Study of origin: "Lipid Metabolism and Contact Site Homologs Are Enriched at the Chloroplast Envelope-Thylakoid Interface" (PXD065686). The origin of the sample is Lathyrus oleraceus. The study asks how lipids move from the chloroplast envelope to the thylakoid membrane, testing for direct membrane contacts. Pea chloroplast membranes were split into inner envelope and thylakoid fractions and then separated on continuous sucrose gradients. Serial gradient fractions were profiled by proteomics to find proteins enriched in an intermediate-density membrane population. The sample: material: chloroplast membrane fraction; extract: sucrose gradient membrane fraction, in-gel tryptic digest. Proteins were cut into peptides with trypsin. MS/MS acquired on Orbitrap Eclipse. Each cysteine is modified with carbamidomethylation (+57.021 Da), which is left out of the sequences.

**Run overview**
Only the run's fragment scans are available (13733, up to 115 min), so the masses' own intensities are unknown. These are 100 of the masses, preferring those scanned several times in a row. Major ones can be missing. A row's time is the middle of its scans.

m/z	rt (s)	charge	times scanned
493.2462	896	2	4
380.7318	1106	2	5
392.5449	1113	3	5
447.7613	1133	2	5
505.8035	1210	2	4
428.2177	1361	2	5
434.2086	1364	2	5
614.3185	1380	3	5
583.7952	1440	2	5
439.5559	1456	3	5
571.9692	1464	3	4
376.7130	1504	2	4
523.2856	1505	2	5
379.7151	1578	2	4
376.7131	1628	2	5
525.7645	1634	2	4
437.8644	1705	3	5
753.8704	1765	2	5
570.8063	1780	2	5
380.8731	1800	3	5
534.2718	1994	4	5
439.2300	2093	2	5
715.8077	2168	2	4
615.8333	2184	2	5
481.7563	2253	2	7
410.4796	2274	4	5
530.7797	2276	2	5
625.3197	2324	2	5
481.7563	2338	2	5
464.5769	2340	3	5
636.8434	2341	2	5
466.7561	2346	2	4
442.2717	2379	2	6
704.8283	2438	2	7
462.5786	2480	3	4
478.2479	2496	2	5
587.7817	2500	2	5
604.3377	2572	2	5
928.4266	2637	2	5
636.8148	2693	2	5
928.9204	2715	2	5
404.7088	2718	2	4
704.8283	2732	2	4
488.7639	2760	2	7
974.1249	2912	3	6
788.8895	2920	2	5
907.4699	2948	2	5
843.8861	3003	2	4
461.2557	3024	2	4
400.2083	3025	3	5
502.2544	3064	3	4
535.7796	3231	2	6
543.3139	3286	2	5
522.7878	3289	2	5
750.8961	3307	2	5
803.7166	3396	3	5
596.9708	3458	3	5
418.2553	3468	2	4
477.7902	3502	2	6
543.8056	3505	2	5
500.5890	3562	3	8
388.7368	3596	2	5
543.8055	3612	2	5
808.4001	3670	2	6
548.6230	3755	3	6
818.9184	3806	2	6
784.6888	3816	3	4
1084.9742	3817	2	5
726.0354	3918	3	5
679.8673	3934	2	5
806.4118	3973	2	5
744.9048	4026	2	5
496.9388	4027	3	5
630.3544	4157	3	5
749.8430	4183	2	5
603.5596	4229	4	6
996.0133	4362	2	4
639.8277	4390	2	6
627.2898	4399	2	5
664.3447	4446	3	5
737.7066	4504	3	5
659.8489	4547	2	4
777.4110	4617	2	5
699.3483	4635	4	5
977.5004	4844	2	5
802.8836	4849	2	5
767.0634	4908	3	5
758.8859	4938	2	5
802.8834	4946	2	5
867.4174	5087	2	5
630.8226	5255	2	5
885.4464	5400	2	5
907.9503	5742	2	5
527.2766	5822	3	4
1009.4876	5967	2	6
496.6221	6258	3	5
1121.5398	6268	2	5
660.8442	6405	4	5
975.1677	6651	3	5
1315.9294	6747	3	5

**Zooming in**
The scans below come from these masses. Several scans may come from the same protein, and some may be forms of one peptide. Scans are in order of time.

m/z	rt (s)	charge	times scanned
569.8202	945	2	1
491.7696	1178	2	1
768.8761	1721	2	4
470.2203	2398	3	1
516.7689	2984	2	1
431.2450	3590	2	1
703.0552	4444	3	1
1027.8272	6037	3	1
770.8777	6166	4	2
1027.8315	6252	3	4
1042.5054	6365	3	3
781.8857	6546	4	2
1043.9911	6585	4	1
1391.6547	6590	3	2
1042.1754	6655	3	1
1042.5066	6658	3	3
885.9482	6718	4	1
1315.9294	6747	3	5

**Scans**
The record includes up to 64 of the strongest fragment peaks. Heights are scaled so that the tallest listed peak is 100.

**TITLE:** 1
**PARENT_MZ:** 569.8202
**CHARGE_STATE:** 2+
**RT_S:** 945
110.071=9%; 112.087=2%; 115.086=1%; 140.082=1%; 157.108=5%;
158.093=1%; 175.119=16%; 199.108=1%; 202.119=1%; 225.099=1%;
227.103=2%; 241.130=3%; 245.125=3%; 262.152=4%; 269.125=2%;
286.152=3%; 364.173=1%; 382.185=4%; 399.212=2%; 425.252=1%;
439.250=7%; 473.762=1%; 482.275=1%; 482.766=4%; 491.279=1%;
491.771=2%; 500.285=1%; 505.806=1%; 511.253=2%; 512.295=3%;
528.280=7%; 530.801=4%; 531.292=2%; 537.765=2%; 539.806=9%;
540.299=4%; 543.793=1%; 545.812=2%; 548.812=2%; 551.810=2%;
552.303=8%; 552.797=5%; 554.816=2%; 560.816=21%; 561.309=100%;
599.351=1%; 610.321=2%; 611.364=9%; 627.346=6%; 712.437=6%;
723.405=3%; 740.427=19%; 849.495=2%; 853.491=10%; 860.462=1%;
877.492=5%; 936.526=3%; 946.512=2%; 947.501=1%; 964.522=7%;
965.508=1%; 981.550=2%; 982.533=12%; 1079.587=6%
Annotation: 110.071: imm. H; 112.087: imm. R-17; 157.108: y(1)-18; 158.093: y(1)-17; 175.119: y(1); 225.099: int(HS); 245.125: y(2)-17; 262.152: y(2); 269.125: b(2)-17; 286.152: b(2); 382.185: y(3)-17; 399.212: y(3); 439.250: b(7)^2; 473.762: b(8)-18^2; 482.766: b(8)^2; 491.771: y(8)^2; 500.285: a(4); 511.253: b(4)-17; 512.295: y(4); 528.280: b(4); 560.816: precursor-18^2; 561.309: precursor-17^2; 599.351: a(5); 610.321: b(5)-17; 611.364: y(5); 627.346: b(5); 712.437: a(6); 723.405: b(6)-17; 740.427: b(6); 849.495: a(7); 853.491: y(7); 860.462: b(7)-17; 877.492: b(7); 936.526: a(8); 946.512: b(8)-18; 947.501: b(8)-17; 964.522: b(8); 965.508: y(8)-17; 982.533: y(8)
Match: RELEVIHSR - firm

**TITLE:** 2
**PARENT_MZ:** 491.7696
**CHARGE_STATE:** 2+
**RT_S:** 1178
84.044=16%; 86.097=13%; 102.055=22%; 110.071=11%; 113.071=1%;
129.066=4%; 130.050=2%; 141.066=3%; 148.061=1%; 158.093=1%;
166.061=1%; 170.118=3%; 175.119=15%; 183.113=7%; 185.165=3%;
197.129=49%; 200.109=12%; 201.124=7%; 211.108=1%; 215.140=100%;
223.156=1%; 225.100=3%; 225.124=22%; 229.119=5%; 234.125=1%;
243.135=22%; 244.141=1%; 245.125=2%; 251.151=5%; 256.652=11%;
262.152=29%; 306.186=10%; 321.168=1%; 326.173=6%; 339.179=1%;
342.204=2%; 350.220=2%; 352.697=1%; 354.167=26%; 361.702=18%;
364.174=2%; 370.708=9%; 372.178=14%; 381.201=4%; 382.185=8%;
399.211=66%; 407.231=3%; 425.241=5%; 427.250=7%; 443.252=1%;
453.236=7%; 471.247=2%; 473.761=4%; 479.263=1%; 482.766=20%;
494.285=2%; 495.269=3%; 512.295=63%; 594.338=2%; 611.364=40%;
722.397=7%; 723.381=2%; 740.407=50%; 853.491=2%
Against scan 1, the neutral mass is about 156.10 Da lighter. Shared peaks include scan 1's y(1), y(2), y(3), y(4), y(5) and y(7). Shifted by that mass: that scan's b(4) to 372.178 (b(3) here), b(5) to 471.247 (b(4) here).
Annotation: 84.044: imm. E-18; 86.097: imm. L/I; 102.055: a(1); 110.071: imm. H; 158.093: y(1)-17; 175.119: y(1); 201.124: int(EV-28); 211.108: int(EV-18); 215.140: a(2); 223.156: int(IH-28); 225.100: int(HS); 225.124: b(2)-18; 229.119: int(EV); 243.135: b(2); 244.141: y(2)-18; 245.125: y(2)-17; 251.151: int(IH); 256.652: y(4)^2; 262.152: y(2); 306.186: y(5)^2; 342.204: int(LEV); 350.220: int(VIH); 354.167: b(3)-18; 361.702: y(6)-18^2; 370.708: y(6)^2; 372.178: b(3); 381.201: y(3)-18; 382.185: y(3)-17; 399.211: y(3); 427.250: y(7)^2; 443.252: a(4); 453.236: b(4)-18; 471.247: b(4); 479.263: int(EVIH); 482.766: precursor-18^2; 494.285: y(4)-18; 495.269: y(4)-17; 512.295: y(4); 594.338: y(5)-17; 611.364: y(5); 722.397: y(6)-18; 723.381: y(6)-17; 740.407: y(6); 853.491: y(7)
Match: ELEVIHSR - firm

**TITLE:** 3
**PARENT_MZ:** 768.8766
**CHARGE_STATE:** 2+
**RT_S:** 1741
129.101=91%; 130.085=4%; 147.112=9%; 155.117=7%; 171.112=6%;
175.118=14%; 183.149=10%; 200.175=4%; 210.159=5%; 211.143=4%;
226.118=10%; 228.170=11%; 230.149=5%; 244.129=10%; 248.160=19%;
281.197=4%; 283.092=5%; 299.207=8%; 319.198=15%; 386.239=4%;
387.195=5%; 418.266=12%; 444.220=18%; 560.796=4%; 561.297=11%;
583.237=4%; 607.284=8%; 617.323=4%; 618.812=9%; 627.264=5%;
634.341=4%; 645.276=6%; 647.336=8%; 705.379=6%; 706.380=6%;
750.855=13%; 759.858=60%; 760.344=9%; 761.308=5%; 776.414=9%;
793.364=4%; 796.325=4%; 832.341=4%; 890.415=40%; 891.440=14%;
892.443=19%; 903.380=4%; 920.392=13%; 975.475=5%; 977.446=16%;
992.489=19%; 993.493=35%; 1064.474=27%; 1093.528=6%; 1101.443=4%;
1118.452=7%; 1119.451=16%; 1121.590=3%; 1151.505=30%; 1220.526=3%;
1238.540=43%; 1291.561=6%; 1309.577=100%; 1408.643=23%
Annotation: 171.112: int(VA); 175.118: y(1); 200.175: a(2); 210.159: b(2)-18; 211.143: b(2)-17; 228.170: b(2); 281.197: b(3)-18; 299.207: b(3); 386.239: b(4); 387.195: y(3); 444.220: y(4); 607.284: y(5); 647.336: b(7); 793.364: y(6); 890.415: y(7); 977.446: y(8); 1064.474: y(9); 1093.528: b(10); 1151.505: y(10); 1220.526: y(11)-18; 1238.540: y(11); 1291.561: y(12)-18; 1309.577: y(12); 1408.643: y(13)
Match: KVASSSSPWYGPDR - firm

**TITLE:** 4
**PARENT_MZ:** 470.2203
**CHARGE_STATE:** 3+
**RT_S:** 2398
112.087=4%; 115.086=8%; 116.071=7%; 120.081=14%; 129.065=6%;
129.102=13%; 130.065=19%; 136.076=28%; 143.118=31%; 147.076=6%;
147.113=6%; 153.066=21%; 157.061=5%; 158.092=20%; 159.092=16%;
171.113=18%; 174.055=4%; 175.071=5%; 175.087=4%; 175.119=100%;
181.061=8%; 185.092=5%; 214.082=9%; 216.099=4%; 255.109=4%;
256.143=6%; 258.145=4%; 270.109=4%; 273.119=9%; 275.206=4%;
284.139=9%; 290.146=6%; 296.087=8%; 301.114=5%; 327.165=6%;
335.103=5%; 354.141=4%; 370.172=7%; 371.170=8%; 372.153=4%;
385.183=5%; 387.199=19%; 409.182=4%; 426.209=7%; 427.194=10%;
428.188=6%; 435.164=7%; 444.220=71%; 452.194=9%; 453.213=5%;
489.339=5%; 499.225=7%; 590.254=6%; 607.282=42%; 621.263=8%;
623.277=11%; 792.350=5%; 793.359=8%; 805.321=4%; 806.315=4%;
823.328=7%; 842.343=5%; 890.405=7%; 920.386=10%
Against scan 3, the neutral mass is about 128.10 Da lighter. Shared peaks include scan 3's y(1), y(3), y(4), y(5) and y(6). Shifted by that mass: scan 3's b(3) to 171.113 (b(2) here), b(4) to 258.145 (b(3) here).
Annotation: 112.087: imm. R-17; 136.076: imm. Y; 143.118: a(2); 147.076: int(SS-28); 157.061: int(SS-18); 158.092: y(1)-17; 159.092: imm. W; 171.113: b(2); 175.071: int(SS); 175.119: y(1); 185.092: int(SP); 256.143: int(PW-28); 258.145: b(3); 270.109: int(GPD); 273.119: y(2)-17; 284.139: int(PW); 290.146: y(2); 327.165: b(4)-18; 370.172: y(3)-17; 371.170: int(SPW); 387.199: y(3); 426.209: y(4)-18; 427.194: y(4)-17; 444.220: y(4); 590.254: y(5)-17; 607.282: y(5); 793.359: y(6)
Match: VASSSSPWYGPDR - firm

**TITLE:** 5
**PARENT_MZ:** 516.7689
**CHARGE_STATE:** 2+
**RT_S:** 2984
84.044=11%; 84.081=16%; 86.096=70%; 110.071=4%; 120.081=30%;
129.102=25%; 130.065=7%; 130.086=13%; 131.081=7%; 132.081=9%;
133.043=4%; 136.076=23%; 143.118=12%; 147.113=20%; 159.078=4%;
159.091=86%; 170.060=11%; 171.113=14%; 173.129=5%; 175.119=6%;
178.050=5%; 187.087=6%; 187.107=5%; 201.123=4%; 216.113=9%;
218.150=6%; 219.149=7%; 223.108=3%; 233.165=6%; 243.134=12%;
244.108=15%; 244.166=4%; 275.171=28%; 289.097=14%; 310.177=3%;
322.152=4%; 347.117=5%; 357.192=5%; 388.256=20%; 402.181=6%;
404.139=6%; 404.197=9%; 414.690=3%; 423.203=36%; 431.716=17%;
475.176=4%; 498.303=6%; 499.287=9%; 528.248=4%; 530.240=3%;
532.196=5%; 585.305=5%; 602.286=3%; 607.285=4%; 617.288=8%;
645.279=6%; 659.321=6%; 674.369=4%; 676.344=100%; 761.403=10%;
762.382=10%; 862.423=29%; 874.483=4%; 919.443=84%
Annotation: 84.044: imm. Q-17; 84.081: imm. K-17; 86.096: imm. L/I; 129.102: y(1)-18; 130.086: y(1)-17; 133.043: imm. C(cam); 143.118: a(2); 147.113: y(1); 159.091: imm. W; 171.113: b(2); 201.123: y(2)-17; 216.113: int(GW-28); 218.150: y(2); 244.108: int(GW); 275.171: y(3); 289.097: int(CQ); 347.117: int(WC); 357.192: b(3); 388.256: y(4); 402.181: int(CQI); 404.139: int(GWC); 423.203: y(7)-17^2; 431.716: y(7)^2; 475.176: int(WCQ); 499.287: y(5)-17; 532.196: int(GWCQ); 617.288: a(5); 645.279: b(5); 659.321: y(6)-17; 676.344: y(6); 862.423: y(7); 919.443: y(8)
Match: LGWCQIGAK - firm

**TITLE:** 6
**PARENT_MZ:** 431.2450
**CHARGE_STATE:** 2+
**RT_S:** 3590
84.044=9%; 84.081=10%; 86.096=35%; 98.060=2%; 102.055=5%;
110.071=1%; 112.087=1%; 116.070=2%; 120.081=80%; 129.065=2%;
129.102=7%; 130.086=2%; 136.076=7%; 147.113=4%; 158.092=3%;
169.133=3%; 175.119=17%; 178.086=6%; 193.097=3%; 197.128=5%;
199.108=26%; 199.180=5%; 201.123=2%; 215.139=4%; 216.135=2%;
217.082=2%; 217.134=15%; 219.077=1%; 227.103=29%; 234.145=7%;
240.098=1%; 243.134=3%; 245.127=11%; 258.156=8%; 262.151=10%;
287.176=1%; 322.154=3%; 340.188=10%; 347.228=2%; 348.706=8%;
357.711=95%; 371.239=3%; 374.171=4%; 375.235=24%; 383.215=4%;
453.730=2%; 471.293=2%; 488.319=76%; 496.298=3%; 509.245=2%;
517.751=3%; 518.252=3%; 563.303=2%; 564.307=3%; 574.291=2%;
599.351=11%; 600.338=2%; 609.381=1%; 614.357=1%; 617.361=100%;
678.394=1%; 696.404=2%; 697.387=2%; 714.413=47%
Annotation: 84.044: imm. E-18; 86.096: imm. L/I; 102.055: imm. E; 112.087: imm. R-17; 120.081: imm. F; 158.092: y(1)-17; 175.119: y(1); 199.108: int(PE-28); 201.123: int(LS); 215.139: int(EL-28); 217.134: a(2); 227.103: int(PE); 243.134: int(EL); 245.127: b(2); 262.151: y(2); 340.188: int(PEL); 348.706: y(6)-18^2; 357.711: y(6)^2; 374.171: b(3); 375.235: y(3); 471.293: y(4)-17; 488.319: y(4); 599.351: y(5)-18; 600.338: b(5); 617.361: y(5); 696.404: y(6)-18; 697.387: y(6)-17; 714.413: y(6)
Match: FPELLSR - firm

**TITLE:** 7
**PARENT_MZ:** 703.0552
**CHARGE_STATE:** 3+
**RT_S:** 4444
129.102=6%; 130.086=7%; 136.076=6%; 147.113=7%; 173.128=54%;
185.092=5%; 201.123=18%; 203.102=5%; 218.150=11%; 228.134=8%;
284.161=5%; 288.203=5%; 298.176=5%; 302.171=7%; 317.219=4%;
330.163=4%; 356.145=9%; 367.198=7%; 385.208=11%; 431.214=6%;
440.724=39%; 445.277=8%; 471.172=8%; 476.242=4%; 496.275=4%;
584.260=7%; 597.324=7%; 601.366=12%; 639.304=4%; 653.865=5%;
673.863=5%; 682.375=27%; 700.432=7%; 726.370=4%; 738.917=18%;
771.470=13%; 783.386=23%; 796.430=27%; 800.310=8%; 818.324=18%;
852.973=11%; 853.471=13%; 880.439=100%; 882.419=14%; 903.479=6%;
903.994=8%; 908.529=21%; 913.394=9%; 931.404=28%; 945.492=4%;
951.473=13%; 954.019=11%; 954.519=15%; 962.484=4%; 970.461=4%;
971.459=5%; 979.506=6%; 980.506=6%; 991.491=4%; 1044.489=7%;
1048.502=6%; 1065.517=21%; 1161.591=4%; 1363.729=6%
Annotation: 129.102: y(1)-18; 130.086: y(1)-17; 147.113: y(1); 173.128: a(2); 201.123: b(2); 218.150: y(2); 228.134: int(LGG); 284.161: b(3)-18; 302.171: b(3); 317.219: y(3); 385.208: b(4)-18; 431.214: int(TTLD); 445.277: y(5); 601.366: y(7); 653.865: y(14)^2; 673.863: y(15)-17^2; 682.375: y(15)^2; 700.432: y(8); 738.917: y(16)^2; 771.470: y(9); 796.430: y(17)^2; 852.973: y(18)^2; 853.471: y(18)^2+i; 908.529: y(10); 954.019: y(20)^2; 954.519: y(20)^2+i
Match: SITTLDLGGNNIHAVGVGAVAK - firm
Likely also present: ISM(+15.99)PEEDLLNAPGETYSVK [z=3] - 496.275: y(4); 597.324: y(5); 726.370: y(6); 783.386: y(7); 818.324: b(7); 880.439: y(8); 931.404: b(8); 951.473: y(9); 1044.489: b(9); 1065.517: y(10)

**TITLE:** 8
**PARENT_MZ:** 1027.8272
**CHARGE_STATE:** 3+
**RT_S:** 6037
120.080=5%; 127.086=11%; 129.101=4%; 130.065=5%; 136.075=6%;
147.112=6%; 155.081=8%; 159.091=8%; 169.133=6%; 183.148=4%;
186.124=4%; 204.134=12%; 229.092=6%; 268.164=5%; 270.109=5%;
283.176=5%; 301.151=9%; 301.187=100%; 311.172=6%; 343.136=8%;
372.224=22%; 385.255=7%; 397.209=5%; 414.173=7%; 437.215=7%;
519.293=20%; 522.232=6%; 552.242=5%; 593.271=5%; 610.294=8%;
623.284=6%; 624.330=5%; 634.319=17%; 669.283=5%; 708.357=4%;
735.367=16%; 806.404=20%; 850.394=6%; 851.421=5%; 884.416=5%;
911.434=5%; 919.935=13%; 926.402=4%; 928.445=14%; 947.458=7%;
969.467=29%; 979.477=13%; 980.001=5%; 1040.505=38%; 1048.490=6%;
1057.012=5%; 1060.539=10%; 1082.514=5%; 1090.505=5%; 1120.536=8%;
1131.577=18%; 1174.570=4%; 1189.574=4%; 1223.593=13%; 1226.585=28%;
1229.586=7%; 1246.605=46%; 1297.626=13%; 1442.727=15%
Annotation: 120.080: imm. F; 127.086: a(2); 129.101: y(1)-18; 136.075: imm. Y; 147.112: y(1); 155.081: b(2); 159.091: imm. W; 186.124: y(2)-18; 204.134: y(2); 229.092: int(NN); 268.164: b(3); 283.176: y(3)-18; 301.187: y(3); 311.172: int(PVN); 343.136: int(NNN); 372.224: y(4); 397.209: b(4); 414.173: int(NNNA); 437.215: int(LADH); 519.293: y(5); 610.294: int(PVNNNA); 624.330: b(6); 634.319: y(6); 735.367: y(7); 806.404: y(8); 884.416: b(17)-17^2; 919.935: b(18)-17^2; 928.445: b(18)^2; 947.458: b(9); 969.467: y(9); 1040.505: y(10); 1048.490: b(20)-17^2; 1057.012: b(20)^2; 1060.539: b(10); 1131.577: b(11); 1226.585: y(11); 1229.586: y(23)^2; 1246.605: b(12); 1297.626: y(12); 1442.727: b(14)
Match: GPIENLADHLADPVNNNAWAYATN(+0.98)FAPGK - firm

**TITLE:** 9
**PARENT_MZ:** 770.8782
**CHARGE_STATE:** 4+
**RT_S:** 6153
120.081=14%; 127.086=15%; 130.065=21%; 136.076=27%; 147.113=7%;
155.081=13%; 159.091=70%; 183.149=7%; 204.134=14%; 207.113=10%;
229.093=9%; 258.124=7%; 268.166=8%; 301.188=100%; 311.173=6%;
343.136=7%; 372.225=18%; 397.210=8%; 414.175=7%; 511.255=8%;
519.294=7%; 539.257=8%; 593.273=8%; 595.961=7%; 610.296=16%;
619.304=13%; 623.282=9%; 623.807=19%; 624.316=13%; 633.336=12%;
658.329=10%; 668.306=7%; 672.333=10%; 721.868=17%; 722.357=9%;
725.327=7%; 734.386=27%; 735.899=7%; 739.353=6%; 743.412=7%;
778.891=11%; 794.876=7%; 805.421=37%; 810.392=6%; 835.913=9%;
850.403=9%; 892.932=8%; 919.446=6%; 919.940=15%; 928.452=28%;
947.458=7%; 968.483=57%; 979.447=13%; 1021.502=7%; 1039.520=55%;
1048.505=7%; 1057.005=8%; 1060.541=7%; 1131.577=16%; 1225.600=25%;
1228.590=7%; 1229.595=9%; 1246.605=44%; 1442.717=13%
Against scan 8, the neutral mass is about 0.98 Da lighter. Shared peaks include scan 8's b(14), b(18)^2, b(20)^2, y(1), y(2), y(3), y(4) and y(5). Shifted by that mass: that scan's y(6) to 633.336, y(7) to 734.386, y(8) to 805.421, y(9) to 968.483, y(10) to 1039.520.
Annotation: 120.081: imm. F; 127.086: a(2); 136.076: imm. Y; 147.113: y(1); 155.081: b(2); 159.091: imm. W; 204.134: y(2); 229.093: int(NN); 258.124: int(AW); 268.166: b(3); 301.188: y(3); 311.173: int(PVN); 343.136: int(NNN); 372.225: y(4); 397.210: b(4); 414.175: int(NNNA); 511.255: b(5); 519.294: y(5); 539.257: int(PVNNN); 610.296: int(PVNNNA); 623.807: b(12)^2; 633.336: y(6); 672.333: b(13)^2; 721.868: b(14)^2; 734.386: y(7); 778.891: b(15)^2; 805.421: y(8); 810.392: b(8); 835.913: b(16)^2; 892.932: b(17)^2; 919.446: b(18)-18^2; 919.940: b(18)-17^2; 928.452: b(18)^2; 947.458: b(9); 968.483: y(9); 1021.502: b(19)^2; 1039.520: y(10); 1048.505: b(20)-17^2; 1057.005: b(20)^2; 1060.541: b(10); 1131.577: b(11); 1225.600: y(11); 1228.590: b(12)-18; 1229.595: b(12)-18+i; 1246.605: b(12); 1442.717: b(14)
Match: GPIENLADHLADPVNNNAWAYATNFAPGK - firm

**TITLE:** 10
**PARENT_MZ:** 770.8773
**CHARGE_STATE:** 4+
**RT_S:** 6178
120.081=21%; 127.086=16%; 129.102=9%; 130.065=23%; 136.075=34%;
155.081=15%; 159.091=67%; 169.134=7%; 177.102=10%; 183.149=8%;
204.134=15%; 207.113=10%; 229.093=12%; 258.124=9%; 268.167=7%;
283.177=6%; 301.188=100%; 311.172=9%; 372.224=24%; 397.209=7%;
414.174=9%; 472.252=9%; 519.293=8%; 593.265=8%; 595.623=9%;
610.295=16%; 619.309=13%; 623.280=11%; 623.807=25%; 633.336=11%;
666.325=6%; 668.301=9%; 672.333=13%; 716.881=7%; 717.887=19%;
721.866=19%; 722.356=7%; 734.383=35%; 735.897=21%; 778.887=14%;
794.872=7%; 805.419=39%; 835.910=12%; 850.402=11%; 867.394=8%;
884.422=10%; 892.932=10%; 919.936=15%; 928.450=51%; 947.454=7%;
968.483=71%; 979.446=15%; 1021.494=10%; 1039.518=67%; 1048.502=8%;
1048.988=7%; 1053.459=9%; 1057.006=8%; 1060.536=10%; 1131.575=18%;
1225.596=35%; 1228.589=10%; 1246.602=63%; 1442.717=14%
The same precursor as scan 9 and at about the same time. Recurring here: that scan's y(4), y(5), y(6), y(7), y(8), y(9), y(10) and y(11).
Annotation: 120.081: imm. F; 127.086: a(2); 129.102: y(1)-18; 136.075: imm. Y; 155.081: b(2); 159.091: imm. W; 204.134: y(2); 229.093: int(NN); 258.124: int(AW); 268.167: b(3); 283.177: y(3)-18; 301.188: y(3); 311.172: int(PVN); 372.224: y(4); 397.209: b(4); 414.174: int(NNNA); 519.293: y(5); 610.295: int(PVNNNA); 623.807: b(12)^2; 633.336: y(6); 672.333: b(13)^2; 721.866: b(14)^2; 734.383: y(7); 778.887: b(15)^2; 805.419: y(8); 835.910: b(16)^2; 884.422: b(17)-17^2; 892.932: b(17)^2; 919.936: b(18)-17^2; 928.450: b(18)^2; 947.454: b(9); 968.483: y(9); 1021.494: b(19)^2; 1039.518: y(10); 1048.502: b(20)-17^2; 1057.006: b(20)^2; 1060.536: b(10); 1131.575: b(11); 1225.596: y(11); 1228.589: b(12)-18; 1246.602: b(12); 1442.717: b(14)
Match: GPIENLADHLADPVNNNAWAYATNFAPGK - firm

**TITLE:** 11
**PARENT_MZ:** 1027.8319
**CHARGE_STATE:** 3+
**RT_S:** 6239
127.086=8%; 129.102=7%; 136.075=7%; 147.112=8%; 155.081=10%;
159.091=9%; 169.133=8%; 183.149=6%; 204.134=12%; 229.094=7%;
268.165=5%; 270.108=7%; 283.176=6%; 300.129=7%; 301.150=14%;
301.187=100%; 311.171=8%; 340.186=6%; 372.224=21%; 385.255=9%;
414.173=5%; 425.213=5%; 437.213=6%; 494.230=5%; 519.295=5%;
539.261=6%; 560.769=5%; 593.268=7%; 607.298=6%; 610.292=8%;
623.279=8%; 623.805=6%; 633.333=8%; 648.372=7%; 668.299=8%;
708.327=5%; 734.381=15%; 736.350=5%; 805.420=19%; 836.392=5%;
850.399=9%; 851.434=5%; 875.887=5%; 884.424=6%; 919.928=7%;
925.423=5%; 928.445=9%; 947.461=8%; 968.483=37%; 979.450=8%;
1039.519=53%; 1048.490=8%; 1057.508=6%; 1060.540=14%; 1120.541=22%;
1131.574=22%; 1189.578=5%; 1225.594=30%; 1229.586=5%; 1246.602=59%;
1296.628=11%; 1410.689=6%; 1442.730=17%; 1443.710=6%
Annotation: 127.086: a(2); 129.102: y(1)-18; 136.075: imm. Y; 147.112: y(1); 155.081: b(2); 159.091: imm. W; 204.134: y(2); 229.094: int(NN); 268.165: b(3); 283.176: y(3)-18; 300.129: int(NNA); 301.187: y(3); 311.171: int(PVN); 340.186: int(PIE); 372.224: y(4); 414.173: int(NNNA); 425.213: int(PVNN); 437.213: int(LADH); 494.230: b(5)-17; 519.295: y(5); 610.292: int(PVNNNA); 623.805: b(12)^2; 633.333: y(6); 734.381: y(7); 805.420: y(8); 884.424: b(17)-17^2; 919.928: b(18)-17^2; 928.445: b(18)^2; 947.461: b(9); 968.483: y(9); 1039.519: y(10); 1048.490: b(20)-17^2; 1060.540: b(10); 1131.574: b(11); 1225.594: y(11); 1229.586: b(12)-17; 1246.602: b(12); 1296.628: y(12); 1410.689: y(13); 1442.730: b(14)
Match: GPIENLADHLADPVNNNAWAYATNFAPGK isolated at M+1 - tentative; GPIENLADHLADPVNN(+0.98)NAWAYATNFAPGK - speculative; GPIENLADHLADPVN(+0.98)NNAWAYATNFAPGK - speculative

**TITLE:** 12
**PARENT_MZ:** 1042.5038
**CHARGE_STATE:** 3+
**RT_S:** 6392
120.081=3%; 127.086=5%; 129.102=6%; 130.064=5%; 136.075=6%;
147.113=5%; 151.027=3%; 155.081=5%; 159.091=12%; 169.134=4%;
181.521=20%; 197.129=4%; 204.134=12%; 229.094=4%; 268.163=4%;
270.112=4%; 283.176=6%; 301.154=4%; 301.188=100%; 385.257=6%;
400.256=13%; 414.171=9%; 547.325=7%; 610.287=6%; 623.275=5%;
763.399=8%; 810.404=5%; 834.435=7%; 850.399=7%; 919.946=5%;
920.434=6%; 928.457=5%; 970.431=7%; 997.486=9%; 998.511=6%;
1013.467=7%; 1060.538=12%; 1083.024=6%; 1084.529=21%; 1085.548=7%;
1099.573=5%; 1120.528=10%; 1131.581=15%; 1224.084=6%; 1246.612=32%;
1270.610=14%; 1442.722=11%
Annotation: 120.081: imm. F; 127.086: a(2); 129.102: y(1)-18; 136.075: imm. Y; 147.113: y(1); 155.081: b(2); 159.091: imm. W; 169.134: int(PV-28); 197.129: int(PV); 204.134: y(2); 229.094: int(NN); 268.163: b(3); 283.176: y(3)-18; 301.188: y(3); 400.256: y(4); 414.171: int(NNNA); 547.325: y(5); 763.399: y(7); 810.404: b(8); 834.435: y(8); 919.946: b(18)-17^2; 928.457: b(18)^2; 997.486: y(9); 1060.538: b(10); 1084.529: y(10); 1131.581: b(11); 1246.612: b(12); 1270.610: y(11); 1442.722: b(14)
Match: GPLENLADHLADPVNNNAWSYATN(+0.98)FVPGK - good

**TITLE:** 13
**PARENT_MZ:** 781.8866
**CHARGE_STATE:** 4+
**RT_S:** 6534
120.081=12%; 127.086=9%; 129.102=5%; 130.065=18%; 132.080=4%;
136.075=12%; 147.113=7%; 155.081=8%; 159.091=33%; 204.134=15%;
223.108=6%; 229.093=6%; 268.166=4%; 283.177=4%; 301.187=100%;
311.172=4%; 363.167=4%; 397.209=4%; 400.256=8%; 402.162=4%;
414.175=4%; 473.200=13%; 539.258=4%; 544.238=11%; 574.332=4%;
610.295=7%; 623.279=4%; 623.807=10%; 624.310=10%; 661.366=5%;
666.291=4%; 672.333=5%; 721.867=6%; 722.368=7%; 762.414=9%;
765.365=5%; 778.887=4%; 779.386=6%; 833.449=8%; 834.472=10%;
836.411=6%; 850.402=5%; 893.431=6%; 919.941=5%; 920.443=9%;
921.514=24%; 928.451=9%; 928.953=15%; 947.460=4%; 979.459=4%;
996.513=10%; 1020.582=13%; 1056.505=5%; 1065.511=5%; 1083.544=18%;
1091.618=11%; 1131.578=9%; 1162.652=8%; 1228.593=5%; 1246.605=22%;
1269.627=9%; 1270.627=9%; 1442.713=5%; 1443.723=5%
Relative to scan 12, this peptide measures about 0.97 Da lighter. Shared peaks include that scan's b(11), b(12), b(14), b(18)^2, y(1), y(2), y(3) and y(4). Shifted by that mass: that scan's y(7) to 762.414, y(8) to 833.449, y(9) to 996.513, y(10) to 1083.544, y(11) to 1269.627.
Annotation: 120.081: imm. F; 127.086: a(2); 129.102: y(1)-18; 136.075: imm. Y; 147.113: y(1); 155.081: b(2); 159.091: imm. W; 204.134: y(2); 229.093: int(NN); 268.166: b(3); 283.177: y(3)-18; 301.187: y(3); 311.172: int(PVN); 363.167: int(TNF); 397.209: b(4); 400.256: y(4); 414.175: int(NNNA); 539.258: int(PVNNN); 610.295: int(PVNNNA); 623.807: b(12)^2; 624.310: b(12)^2+i; 661.366: y(6); 672.333: b(13)^2; 721.867: b(14)^2; 722.368: b(14)^2+i; 762.414: y(7); 778.887: b(15)^2; 779.386: b(15)^2+i; 833.449: y(8); 919.941: b(18)-17^2; 920.443: b(18)-17^2+i; 928.451: b(18)^2; 928.953: b(18)^2+i; 947.460: b(9); 996.513: y(9); 1083.544: y(10); 1131.578: b(11); 1228.593: b(12)-18; 1246.605: b(12); 1269.627: y(11); 1270.627: y(11)+i; 1442.713: b(14); 1443.723: b(14)+i
Match: GPLENLADHLADPVNNNAWSYATNFVPGK - firm

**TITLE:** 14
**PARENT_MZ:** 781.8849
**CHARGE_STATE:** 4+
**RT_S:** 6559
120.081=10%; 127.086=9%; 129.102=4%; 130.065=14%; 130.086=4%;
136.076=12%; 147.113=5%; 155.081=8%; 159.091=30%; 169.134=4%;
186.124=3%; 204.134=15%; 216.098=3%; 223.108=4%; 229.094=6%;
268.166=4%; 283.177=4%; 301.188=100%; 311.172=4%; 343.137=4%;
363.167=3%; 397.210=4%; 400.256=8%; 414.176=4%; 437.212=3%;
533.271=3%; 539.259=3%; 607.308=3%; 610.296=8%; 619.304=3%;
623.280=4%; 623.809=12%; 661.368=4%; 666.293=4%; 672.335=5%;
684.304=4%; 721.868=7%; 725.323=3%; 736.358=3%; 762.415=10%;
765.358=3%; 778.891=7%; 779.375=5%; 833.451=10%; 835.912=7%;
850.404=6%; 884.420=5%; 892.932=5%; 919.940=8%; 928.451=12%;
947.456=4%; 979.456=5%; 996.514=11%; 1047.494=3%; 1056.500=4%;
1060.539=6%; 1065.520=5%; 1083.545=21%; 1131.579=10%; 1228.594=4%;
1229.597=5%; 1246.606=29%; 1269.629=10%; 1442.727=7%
The same precursor as scan 13 and at about the same time. The peaks in common include scan 13's y(3), y(4), y(6), y(7), y(8), y(9), y(10) and y(11).
Annotation: 120.081: imm. F; 127.086: a(2); 129.102: y(1)-18; 130.086: y(1)-17; 136.076: imm. Y; 147.113: y(1); 155.081: b(2); 159.091: imm. W; 186.124: y(2)-18; 204.134: y(2); 216.098: int(TN); 229.094: int(NN); 268.166: b(3); 283.177: y(3)-18; 301.188: y(3); 311.172: int(PVN); 343.137: int(NNN); 363.167: int(TNF); 397.210: b(4); 400.256: y(4); 414.176: int(NNNA); 437.212: int(LADH); 533.271: y(10)-18^2; 539.259: int(PVNNN); 607.308: b(6)-17; 610.296: int(PVNNNA); 623.809: b(12)^2; 661.368: y(6); 672.335: b(13)^2; 721.868: b(14)^2; 762.415: y(7); 778.891: b(15)^2; 833.451: y(8); 835.912: b(16)^2; 884.420: b(17)-17^2; 892.932: b(17)^2; 919.940: b(18)-17^2; 928.451: b(18)^2; 947.456: b(9); 996.514: y(9); 1056.500: b(20)-17^2; 1060.539: b(10); 1083.545: y(10); 1131.579: b(11); 1228.594: b(12)-18; 1229.597: b(12)-18+i; 1246.606: b(12); 1269.629: y(11); 1442.727: b(14)
Match: GPLENLADHLADPVNNNAWSYATNFVPGK - firm

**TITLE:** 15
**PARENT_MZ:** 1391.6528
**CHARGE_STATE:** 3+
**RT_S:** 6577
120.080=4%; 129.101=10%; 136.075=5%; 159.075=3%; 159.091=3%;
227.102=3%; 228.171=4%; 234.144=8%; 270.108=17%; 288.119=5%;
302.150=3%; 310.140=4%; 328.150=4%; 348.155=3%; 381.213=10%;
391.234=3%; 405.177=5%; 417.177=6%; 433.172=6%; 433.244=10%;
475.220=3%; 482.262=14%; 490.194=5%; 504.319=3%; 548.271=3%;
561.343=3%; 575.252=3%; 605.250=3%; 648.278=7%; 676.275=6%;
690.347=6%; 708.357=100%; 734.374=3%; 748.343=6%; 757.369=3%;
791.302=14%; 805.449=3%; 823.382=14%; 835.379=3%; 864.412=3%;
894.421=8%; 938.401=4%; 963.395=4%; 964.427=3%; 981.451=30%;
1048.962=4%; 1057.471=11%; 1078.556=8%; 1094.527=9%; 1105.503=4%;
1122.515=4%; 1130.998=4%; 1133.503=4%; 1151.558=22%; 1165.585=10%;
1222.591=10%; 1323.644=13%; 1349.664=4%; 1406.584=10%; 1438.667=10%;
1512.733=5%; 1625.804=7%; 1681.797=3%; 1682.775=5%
Annotation: 120.080: imm. F; 129.101: y(1)-18; 136.075: imm. Y; 159.075: int(TG); 159.091: imm. W; 227.102: int(PE); 228.171: b(2); 234.144: y(2); 270.108: int(PGD); 288.119: int(TGE); 302.150: int(GPF); 310.140: int(PET-18); 328.150: int(PET); 348.155: int(PSY); 381.213: y(3); 391.234: b(3); 417.177: int(FPGD); 433.172: int(PGDY); 475.220: int(PETF); 482.262: y(4); 490.194: int(PGDYG); 504.319: b(4); 561.343: b(5); 676.275: int(PGDYGW); 690.347: y(6)-18; 708.357: y(6); 823.382: y(7); 894.421: y(8); 964.427: y(9)-17; 981.451: y(9); 1048.962: y(20)-17^2; 1057.471: y(20)^2; 1078.556: b(10); 1094.527: y(10); 1130.998: y(21)^2; 1151.558: y(11); 1165.585: b(11); 1222.591: y(12); 1323.644: y(13); 1349.664: b(13); 1438.667: y(14); 1512.733: b(14); 1625.804: b(15)
Match: VKYLGPFSGESPSYLTGEFPGDYGWDTAGLSADPETFSK - firm

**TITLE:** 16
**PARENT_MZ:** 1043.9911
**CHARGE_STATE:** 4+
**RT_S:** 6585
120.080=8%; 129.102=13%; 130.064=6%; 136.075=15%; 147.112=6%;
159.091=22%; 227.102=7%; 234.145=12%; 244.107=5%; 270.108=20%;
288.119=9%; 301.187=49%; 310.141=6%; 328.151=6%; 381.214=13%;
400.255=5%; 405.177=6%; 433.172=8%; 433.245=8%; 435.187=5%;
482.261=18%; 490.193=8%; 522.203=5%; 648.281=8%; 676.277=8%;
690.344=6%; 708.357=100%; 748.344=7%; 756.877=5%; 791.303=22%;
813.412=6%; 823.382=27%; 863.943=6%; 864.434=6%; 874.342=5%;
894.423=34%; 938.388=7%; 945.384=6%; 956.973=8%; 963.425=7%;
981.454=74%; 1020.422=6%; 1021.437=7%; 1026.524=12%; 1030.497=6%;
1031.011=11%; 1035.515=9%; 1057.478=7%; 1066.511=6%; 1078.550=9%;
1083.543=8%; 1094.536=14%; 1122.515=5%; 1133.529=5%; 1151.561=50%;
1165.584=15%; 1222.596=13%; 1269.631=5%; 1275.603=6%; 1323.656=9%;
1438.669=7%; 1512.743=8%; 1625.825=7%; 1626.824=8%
Same neutral mass as scan 15, at another charge and at about the same time. Shared peaks include that scan's y(8), y(9), y(10), y(11), y(12), y(13), y(14) and y(20)^2.
Annotation: 120.080: imm. F; 129.102: y(1)-18; 136.075: imm. Y; 147.112: y(1); 159.091: imm. W; 227.102: int(PE); 234.145: y(2); 244.107: int(GW); 270.108: int(PGD); 288.119: int(TGE); 310.141: int(PET-18); 328.151: int(PET); 381.214: y(3); 433.172: int(PGDY); 435.187: int(SPSY); 482.261: y(4); 490.193: int(PGDYG); 522.203: int(DYGW); 676.277: int(PGDYGW); 690.344: y(6)-18; 708.357: y(6); 756.877: b(14)^2; 813.412: b(15)^2; 823.382: y(7); 863.943: b(16)^2; 894.423: y(8); 956.973: b(18)^2; 981.454: y(9); 1030.497: b(19)^2; 1057.478: y(20)^2; 1078.550: b(10); 1094.536: y(10); 1151.561: y(11); 1165.584: b(11); 1222.596: y(12); 1323.656: y(13); 1438.669: y(14); 1512.743: b(14); 1625.825: b(15); 1626.824: b(15)+i
Match: VKYLGPFSGESPSYLTGEFPGDYGWDTAGLSADPETFSK - firm

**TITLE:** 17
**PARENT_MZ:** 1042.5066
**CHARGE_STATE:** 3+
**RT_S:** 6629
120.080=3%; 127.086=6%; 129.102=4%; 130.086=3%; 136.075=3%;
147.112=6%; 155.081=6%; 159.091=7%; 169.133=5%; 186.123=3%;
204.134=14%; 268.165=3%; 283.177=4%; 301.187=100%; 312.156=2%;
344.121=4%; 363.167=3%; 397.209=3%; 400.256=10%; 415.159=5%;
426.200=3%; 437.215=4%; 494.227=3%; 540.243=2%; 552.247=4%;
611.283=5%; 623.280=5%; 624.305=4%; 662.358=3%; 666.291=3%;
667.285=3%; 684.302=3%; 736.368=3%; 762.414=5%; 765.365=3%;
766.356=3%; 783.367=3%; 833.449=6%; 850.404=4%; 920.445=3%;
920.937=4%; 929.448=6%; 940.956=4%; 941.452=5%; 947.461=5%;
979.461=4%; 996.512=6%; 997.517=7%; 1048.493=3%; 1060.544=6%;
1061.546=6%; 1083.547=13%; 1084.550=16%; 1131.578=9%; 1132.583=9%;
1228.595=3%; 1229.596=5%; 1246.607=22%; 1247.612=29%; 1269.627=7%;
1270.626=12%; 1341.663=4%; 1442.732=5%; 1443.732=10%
Annotation: 120.080: imm. F; 127.086: a(2); 129.102: y(1)-18; 130.086: y(1)-17; 136.075: imm. Y; 147.112: y(1); 155.081: b(2); 159.091: imm. W; 186.123: y(2)-18; 204.134: y(2); 268.165: b(3); 283.177: y(3)-18; 301.187: y(3); 312.156: int(DPV); 344.121: int(NNN(+0.98)); 363.167: int(TNF); 397.209: b(4); 400.256: y(4); 415.159: int(NNN(+0.98)A); 426.200: int(DPVN); 437.215: int(LADH); 494.227: b(5)-17; 540.243: int(PVNNN(+0.98)); 611.283: int(PVNNN(+0.98)A); 762.414: y(7); 833.449: y(8); 929.448: b(9)-18; 947.461: b(9); 996.512: y(9); 997.517: y(9)+i; 1060.544: b(10); 1061.546: b(10)+i; 1083.547: y(10); 1084.550: y(10)+i; 1131.578: b(11); 1132.583: b(11)+i; 1228.595: b(12)-18; 1246.607: b(12); 1247.612: b(12)+i; 1269.627: y(11); 1442.732: b(14)
Match: GPLENLADHLADPVNNN(+0.98)AWSYATNFVPGK - speculative; GPLENLADHLADPVNN(+0.98)NAWSYATNFVPGK - speculative; GPLENLADHLADPVNNNAWSYATNFVPGK isolated at M+1 - speculative; GPLENLADHLADPVN(+0.98)NNAWSYATNFVPGK - speculative

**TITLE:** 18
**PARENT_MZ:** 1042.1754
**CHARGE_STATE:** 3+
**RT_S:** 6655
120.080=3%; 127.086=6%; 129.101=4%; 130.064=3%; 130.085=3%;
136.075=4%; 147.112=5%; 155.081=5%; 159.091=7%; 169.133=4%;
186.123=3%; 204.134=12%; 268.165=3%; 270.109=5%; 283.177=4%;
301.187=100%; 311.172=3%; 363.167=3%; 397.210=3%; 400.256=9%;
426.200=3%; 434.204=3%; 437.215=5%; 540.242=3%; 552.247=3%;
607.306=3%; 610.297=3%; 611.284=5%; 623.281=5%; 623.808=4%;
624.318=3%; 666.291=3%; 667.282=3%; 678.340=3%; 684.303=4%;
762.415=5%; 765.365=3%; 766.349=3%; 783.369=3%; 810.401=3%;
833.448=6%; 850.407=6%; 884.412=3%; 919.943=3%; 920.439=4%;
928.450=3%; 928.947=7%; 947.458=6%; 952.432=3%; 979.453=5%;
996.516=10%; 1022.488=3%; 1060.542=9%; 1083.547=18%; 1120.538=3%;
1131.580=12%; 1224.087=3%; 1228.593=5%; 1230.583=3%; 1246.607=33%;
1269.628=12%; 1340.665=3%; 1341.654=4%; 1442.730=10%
The same neutral mass as scan 14, in a different charge state, but 2 min later. The peaks in common include that scan's y(2), y(3), y(4), y(7), y(8), y(9), y(10) and y(11).
Annotation: 120.080: imm. F; 127.086: a(2); 129.101: y(1)-18; 130.085: y(1)-17; 136.075: imm. Y; 147.112: y(1); 155.081: b(2); 159.091: imm. W; 186.123: y(2)-18; 204.134: y(2); 268.165: b(3); 283.177: y(3)-18; 301.187: y(3); 311.172: int(PVN); 363.167: int(TNF); 397.210: b(4); 400.256: y(4); 426.200: int(DPVN); 434.204: int(ATNF); 437.215: int(LADH); 607.306: b(6)-17; 610.297: int(PVNNNA); 623.808: b(12)^2; 678.340: b(7)-17; 762.415: y(7); 810.401: b(8); 833.448: y(8); 884.412: b(17)-17^2; 919.943: b(18)-17^2; 920.439: b(18)-17^2+i; 928.450: b(18)^2; 928.947: b(18)^2+i; 947.458: b(9); 996.516: y(9); 1060.542: b(10); 1083.547: y(10); 1131.580: b(11); 1228.593: b(12)-18; 1246.607: b(12); 1269.628: y(11); 1340.665: y(12); 1442.730: b(14)
Match: GPLENLADHLADPVNNNAWSYATNFVPGK - firm

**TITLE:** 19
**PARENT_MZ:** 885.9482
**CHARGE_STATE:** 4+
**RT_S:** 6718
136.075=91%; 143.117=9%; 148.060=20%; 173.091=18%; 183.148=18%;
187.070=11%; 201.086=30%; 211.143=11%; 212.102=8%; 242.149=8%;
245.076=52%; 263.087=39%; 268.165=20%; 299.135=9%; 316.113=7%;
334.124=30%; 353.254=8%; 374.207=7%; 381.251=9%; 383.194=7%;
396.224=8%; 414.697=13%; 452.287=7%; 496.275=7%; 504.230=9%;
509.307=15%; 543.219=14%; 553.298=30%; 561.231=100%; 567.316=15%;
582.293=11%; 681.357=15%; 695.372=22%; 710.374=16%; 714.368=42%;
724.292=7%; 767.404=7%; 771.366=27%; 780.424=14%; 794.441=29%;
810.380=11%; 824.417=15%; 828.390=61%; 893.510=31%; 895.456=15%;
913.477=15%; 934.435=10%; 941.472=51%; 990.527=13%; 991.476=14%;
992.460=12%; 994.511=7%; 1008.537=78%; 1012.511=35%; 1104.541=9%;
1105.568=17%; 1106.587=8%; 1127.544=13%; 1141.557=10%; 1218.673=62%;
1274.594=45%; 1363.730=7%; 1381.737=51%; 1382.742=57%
Annotation: 136.075: imm. Y; 212.102: int(GGP); 242.149: b(3); 268.165: int(GPL); 299.135: int(PGGS); 316.113: int(AED); 374.207: int(PLY); 381.251: int(PLGL); 383.194: int(DPLG); 396.224: b(5); 452.287: int(PLGLA); 496.275: int(PLGEV); 509.307: b(6); 561.231: int(PGGSFD); 695.372: b(8); 794.441: b(9); 893.510: b(10); 990.527: b(11)-18; 1008.537: b(11); 1218.673: b(13); 1363.730: b(14)-18; 1381.737: b(14); 1382.742: b(14)+i
Match: IAGGPLGEVVDPLYPGGSFDPLGLAEDPEAFAELK - good

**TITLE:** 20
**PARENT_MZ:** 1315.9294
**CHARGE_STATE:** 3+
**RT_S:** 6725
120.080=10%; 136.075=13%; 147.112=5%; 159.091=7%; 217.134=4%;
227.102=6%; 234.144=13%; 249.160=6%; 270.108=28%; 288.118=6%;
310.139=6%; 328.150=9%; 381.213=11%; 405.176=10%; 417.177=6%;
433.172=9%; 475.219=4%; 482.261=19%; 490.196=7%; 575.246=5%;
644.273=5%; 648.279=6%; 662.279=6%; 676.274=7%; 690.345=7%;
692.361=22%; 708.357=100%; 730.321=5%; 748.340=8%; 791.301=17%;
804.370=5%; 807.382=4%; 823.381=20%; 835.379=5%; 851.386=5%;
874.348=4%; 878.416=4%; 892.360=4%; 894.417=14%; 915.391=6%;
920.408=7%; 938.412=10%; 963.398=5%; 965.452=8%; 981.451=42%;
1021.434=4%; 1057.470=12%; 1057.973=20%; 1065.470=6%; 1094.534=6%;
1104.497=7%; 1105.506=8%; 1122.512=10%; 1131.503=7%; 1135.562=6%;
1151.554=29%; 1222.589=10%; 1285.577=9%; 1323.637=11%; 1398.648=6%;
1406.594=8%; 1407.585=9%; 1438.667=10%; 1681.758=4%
Relative to scan 16, the neutral mass is about 227.17 Da lighter. Shared peaks include that scan's y(8), y(9), y(10), y(11), y(12), y(13), y(14) and y(20)^2. Moved by the same mass: scan 16's b(10) to 851.386 (b(8) here), b(11) to 938.412 (b(9) here), b(14) to 1285.577 (b(12) here), b(15) to 1398.648 (b(13) here).
Annotation: 120.080: imm. F; 136.075: imm. Y; 147.112: y(1); 159.091: imm. W; 227.102: int(PE); 234.144: y(2); 249.160: a(2); 270.108: int(PGD); 288.118: int(TGE); 310.139: int(PET-18); 328.150: int(PET); 381.213: y(3); 417.177: int(FPGD); 433.172: int(PGDY); 475.219: int(PETF); 482.261: y(4); 490.196: int(PGDYG); 676.274: int(PGDYGW); 690.345: y(6)-18; 708.357: y(6); 804.370: y(15)-17^2; 823.381: y(7); 851.386: b(8); 894.417: y(8); 920.408: b(9)-18; 938.412: b(9); 981.451: y(9); 1057.470: y(20)^2; 1057.973: y(20)^2+i; 1094.534: y(10); 1104.497: b(11)-18; 1105.506: b(11)-18+i; 1122.512: b(11); 1151.554: y(11); 1222.589: y(12); 1285.577: b(12); 1323.637: y(13); 1398.648: b(13); 1438.667: y(14); 1681.758: y(16)
Match: YLGPFSGESPSYLTGEFPGDYGWDTAGLSADPETFSK - firm

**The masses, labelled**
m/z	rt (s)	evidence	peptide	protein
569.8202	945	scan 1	RELEVIHSR	AB80 (or a close relative)
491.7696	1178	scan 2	ELEVIHSR	AB80 (or a close relative)
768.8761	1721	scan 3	KVASSSSPWYGPDR	a variant or close relative of AB80
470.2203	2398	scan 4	VASSSSPWYGPDR	a variant or close relative of AB80
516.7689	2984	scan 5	LGWCQIGAK	Protein NLRC3 (A0A9D4YDX6)
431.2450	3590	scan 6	FPELLSR	AB80 (or a close relative)
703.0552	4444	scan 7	SITTLDLGGNNIHAVGVGAVAK	Protein NLRC3 (A0A9D4YDX6)
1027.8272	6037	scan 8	GPIENLADHLADPVNNNAWAYATN(+0.98)FAPGK	a variant or close relative of AB80
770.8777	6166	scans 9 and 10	GPIENLADHLADPVNNNAWAYATNFAPGK	a variant or close relative of AB80
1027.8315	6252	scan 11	GPIENLADHLADPVNNNAWAYATNFAPGK isolated at M+1 (modification uncertain)	a variant or close relative of AB80
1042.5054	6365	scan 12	GPLENLADHLADPVNNNAWSYATN(+0.98)FVPGK	AB80 (or a close relative)
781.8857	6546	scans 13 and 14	GPLENLADHLADPVNNNAWSYATNFVPGK	AB80 (or a close relative)
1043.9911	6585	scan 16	VKYLGPFSGESPSYLTGEFPGDYGWDTAGLSADPETFSK	AB80 (or a close relative)
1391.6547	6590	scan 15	VKYLGPFSGESPSYLTGEFPGDYGWDTAGLSADPETFSK	AB80 (or a close relative)
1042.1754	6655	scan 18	GPLENLADHLADPVNNNAWSYATNFVPGK	AB80 (or a close relative)
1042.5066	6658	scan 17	GPLENLADHLADPVNNN(+0.98)AWSYATNFVPGK (modification uncertain)	AB80 (or a close relative)
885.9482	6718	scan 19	IAGGPLGEVVDPLYPGGSFDPLGLAEDPEAFAELK	a variant or close relative of AB80
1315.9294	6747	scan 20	YLGPFSGESPSYLTGEFPGDYGWDTAGLSADPETFSK	AB80 (or a close relative)

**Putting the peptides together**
- Scans 1, 2, 3, 4, 6, 8, 9, 10, 11, 12, 13, 14, 15, 16, 17, 18, 19 and 20: 10 peptides of Chlorophyll a-b binding protein AB80, chloroplastic (AB80, P07371) or of its close relatives.
- Scans 5 and 7: 2 peptides of Protein NLRC3 (KIW84_023345, A0A9D4YDX6). These scans cover residues 428-449 and 490-498 of its 609 residues.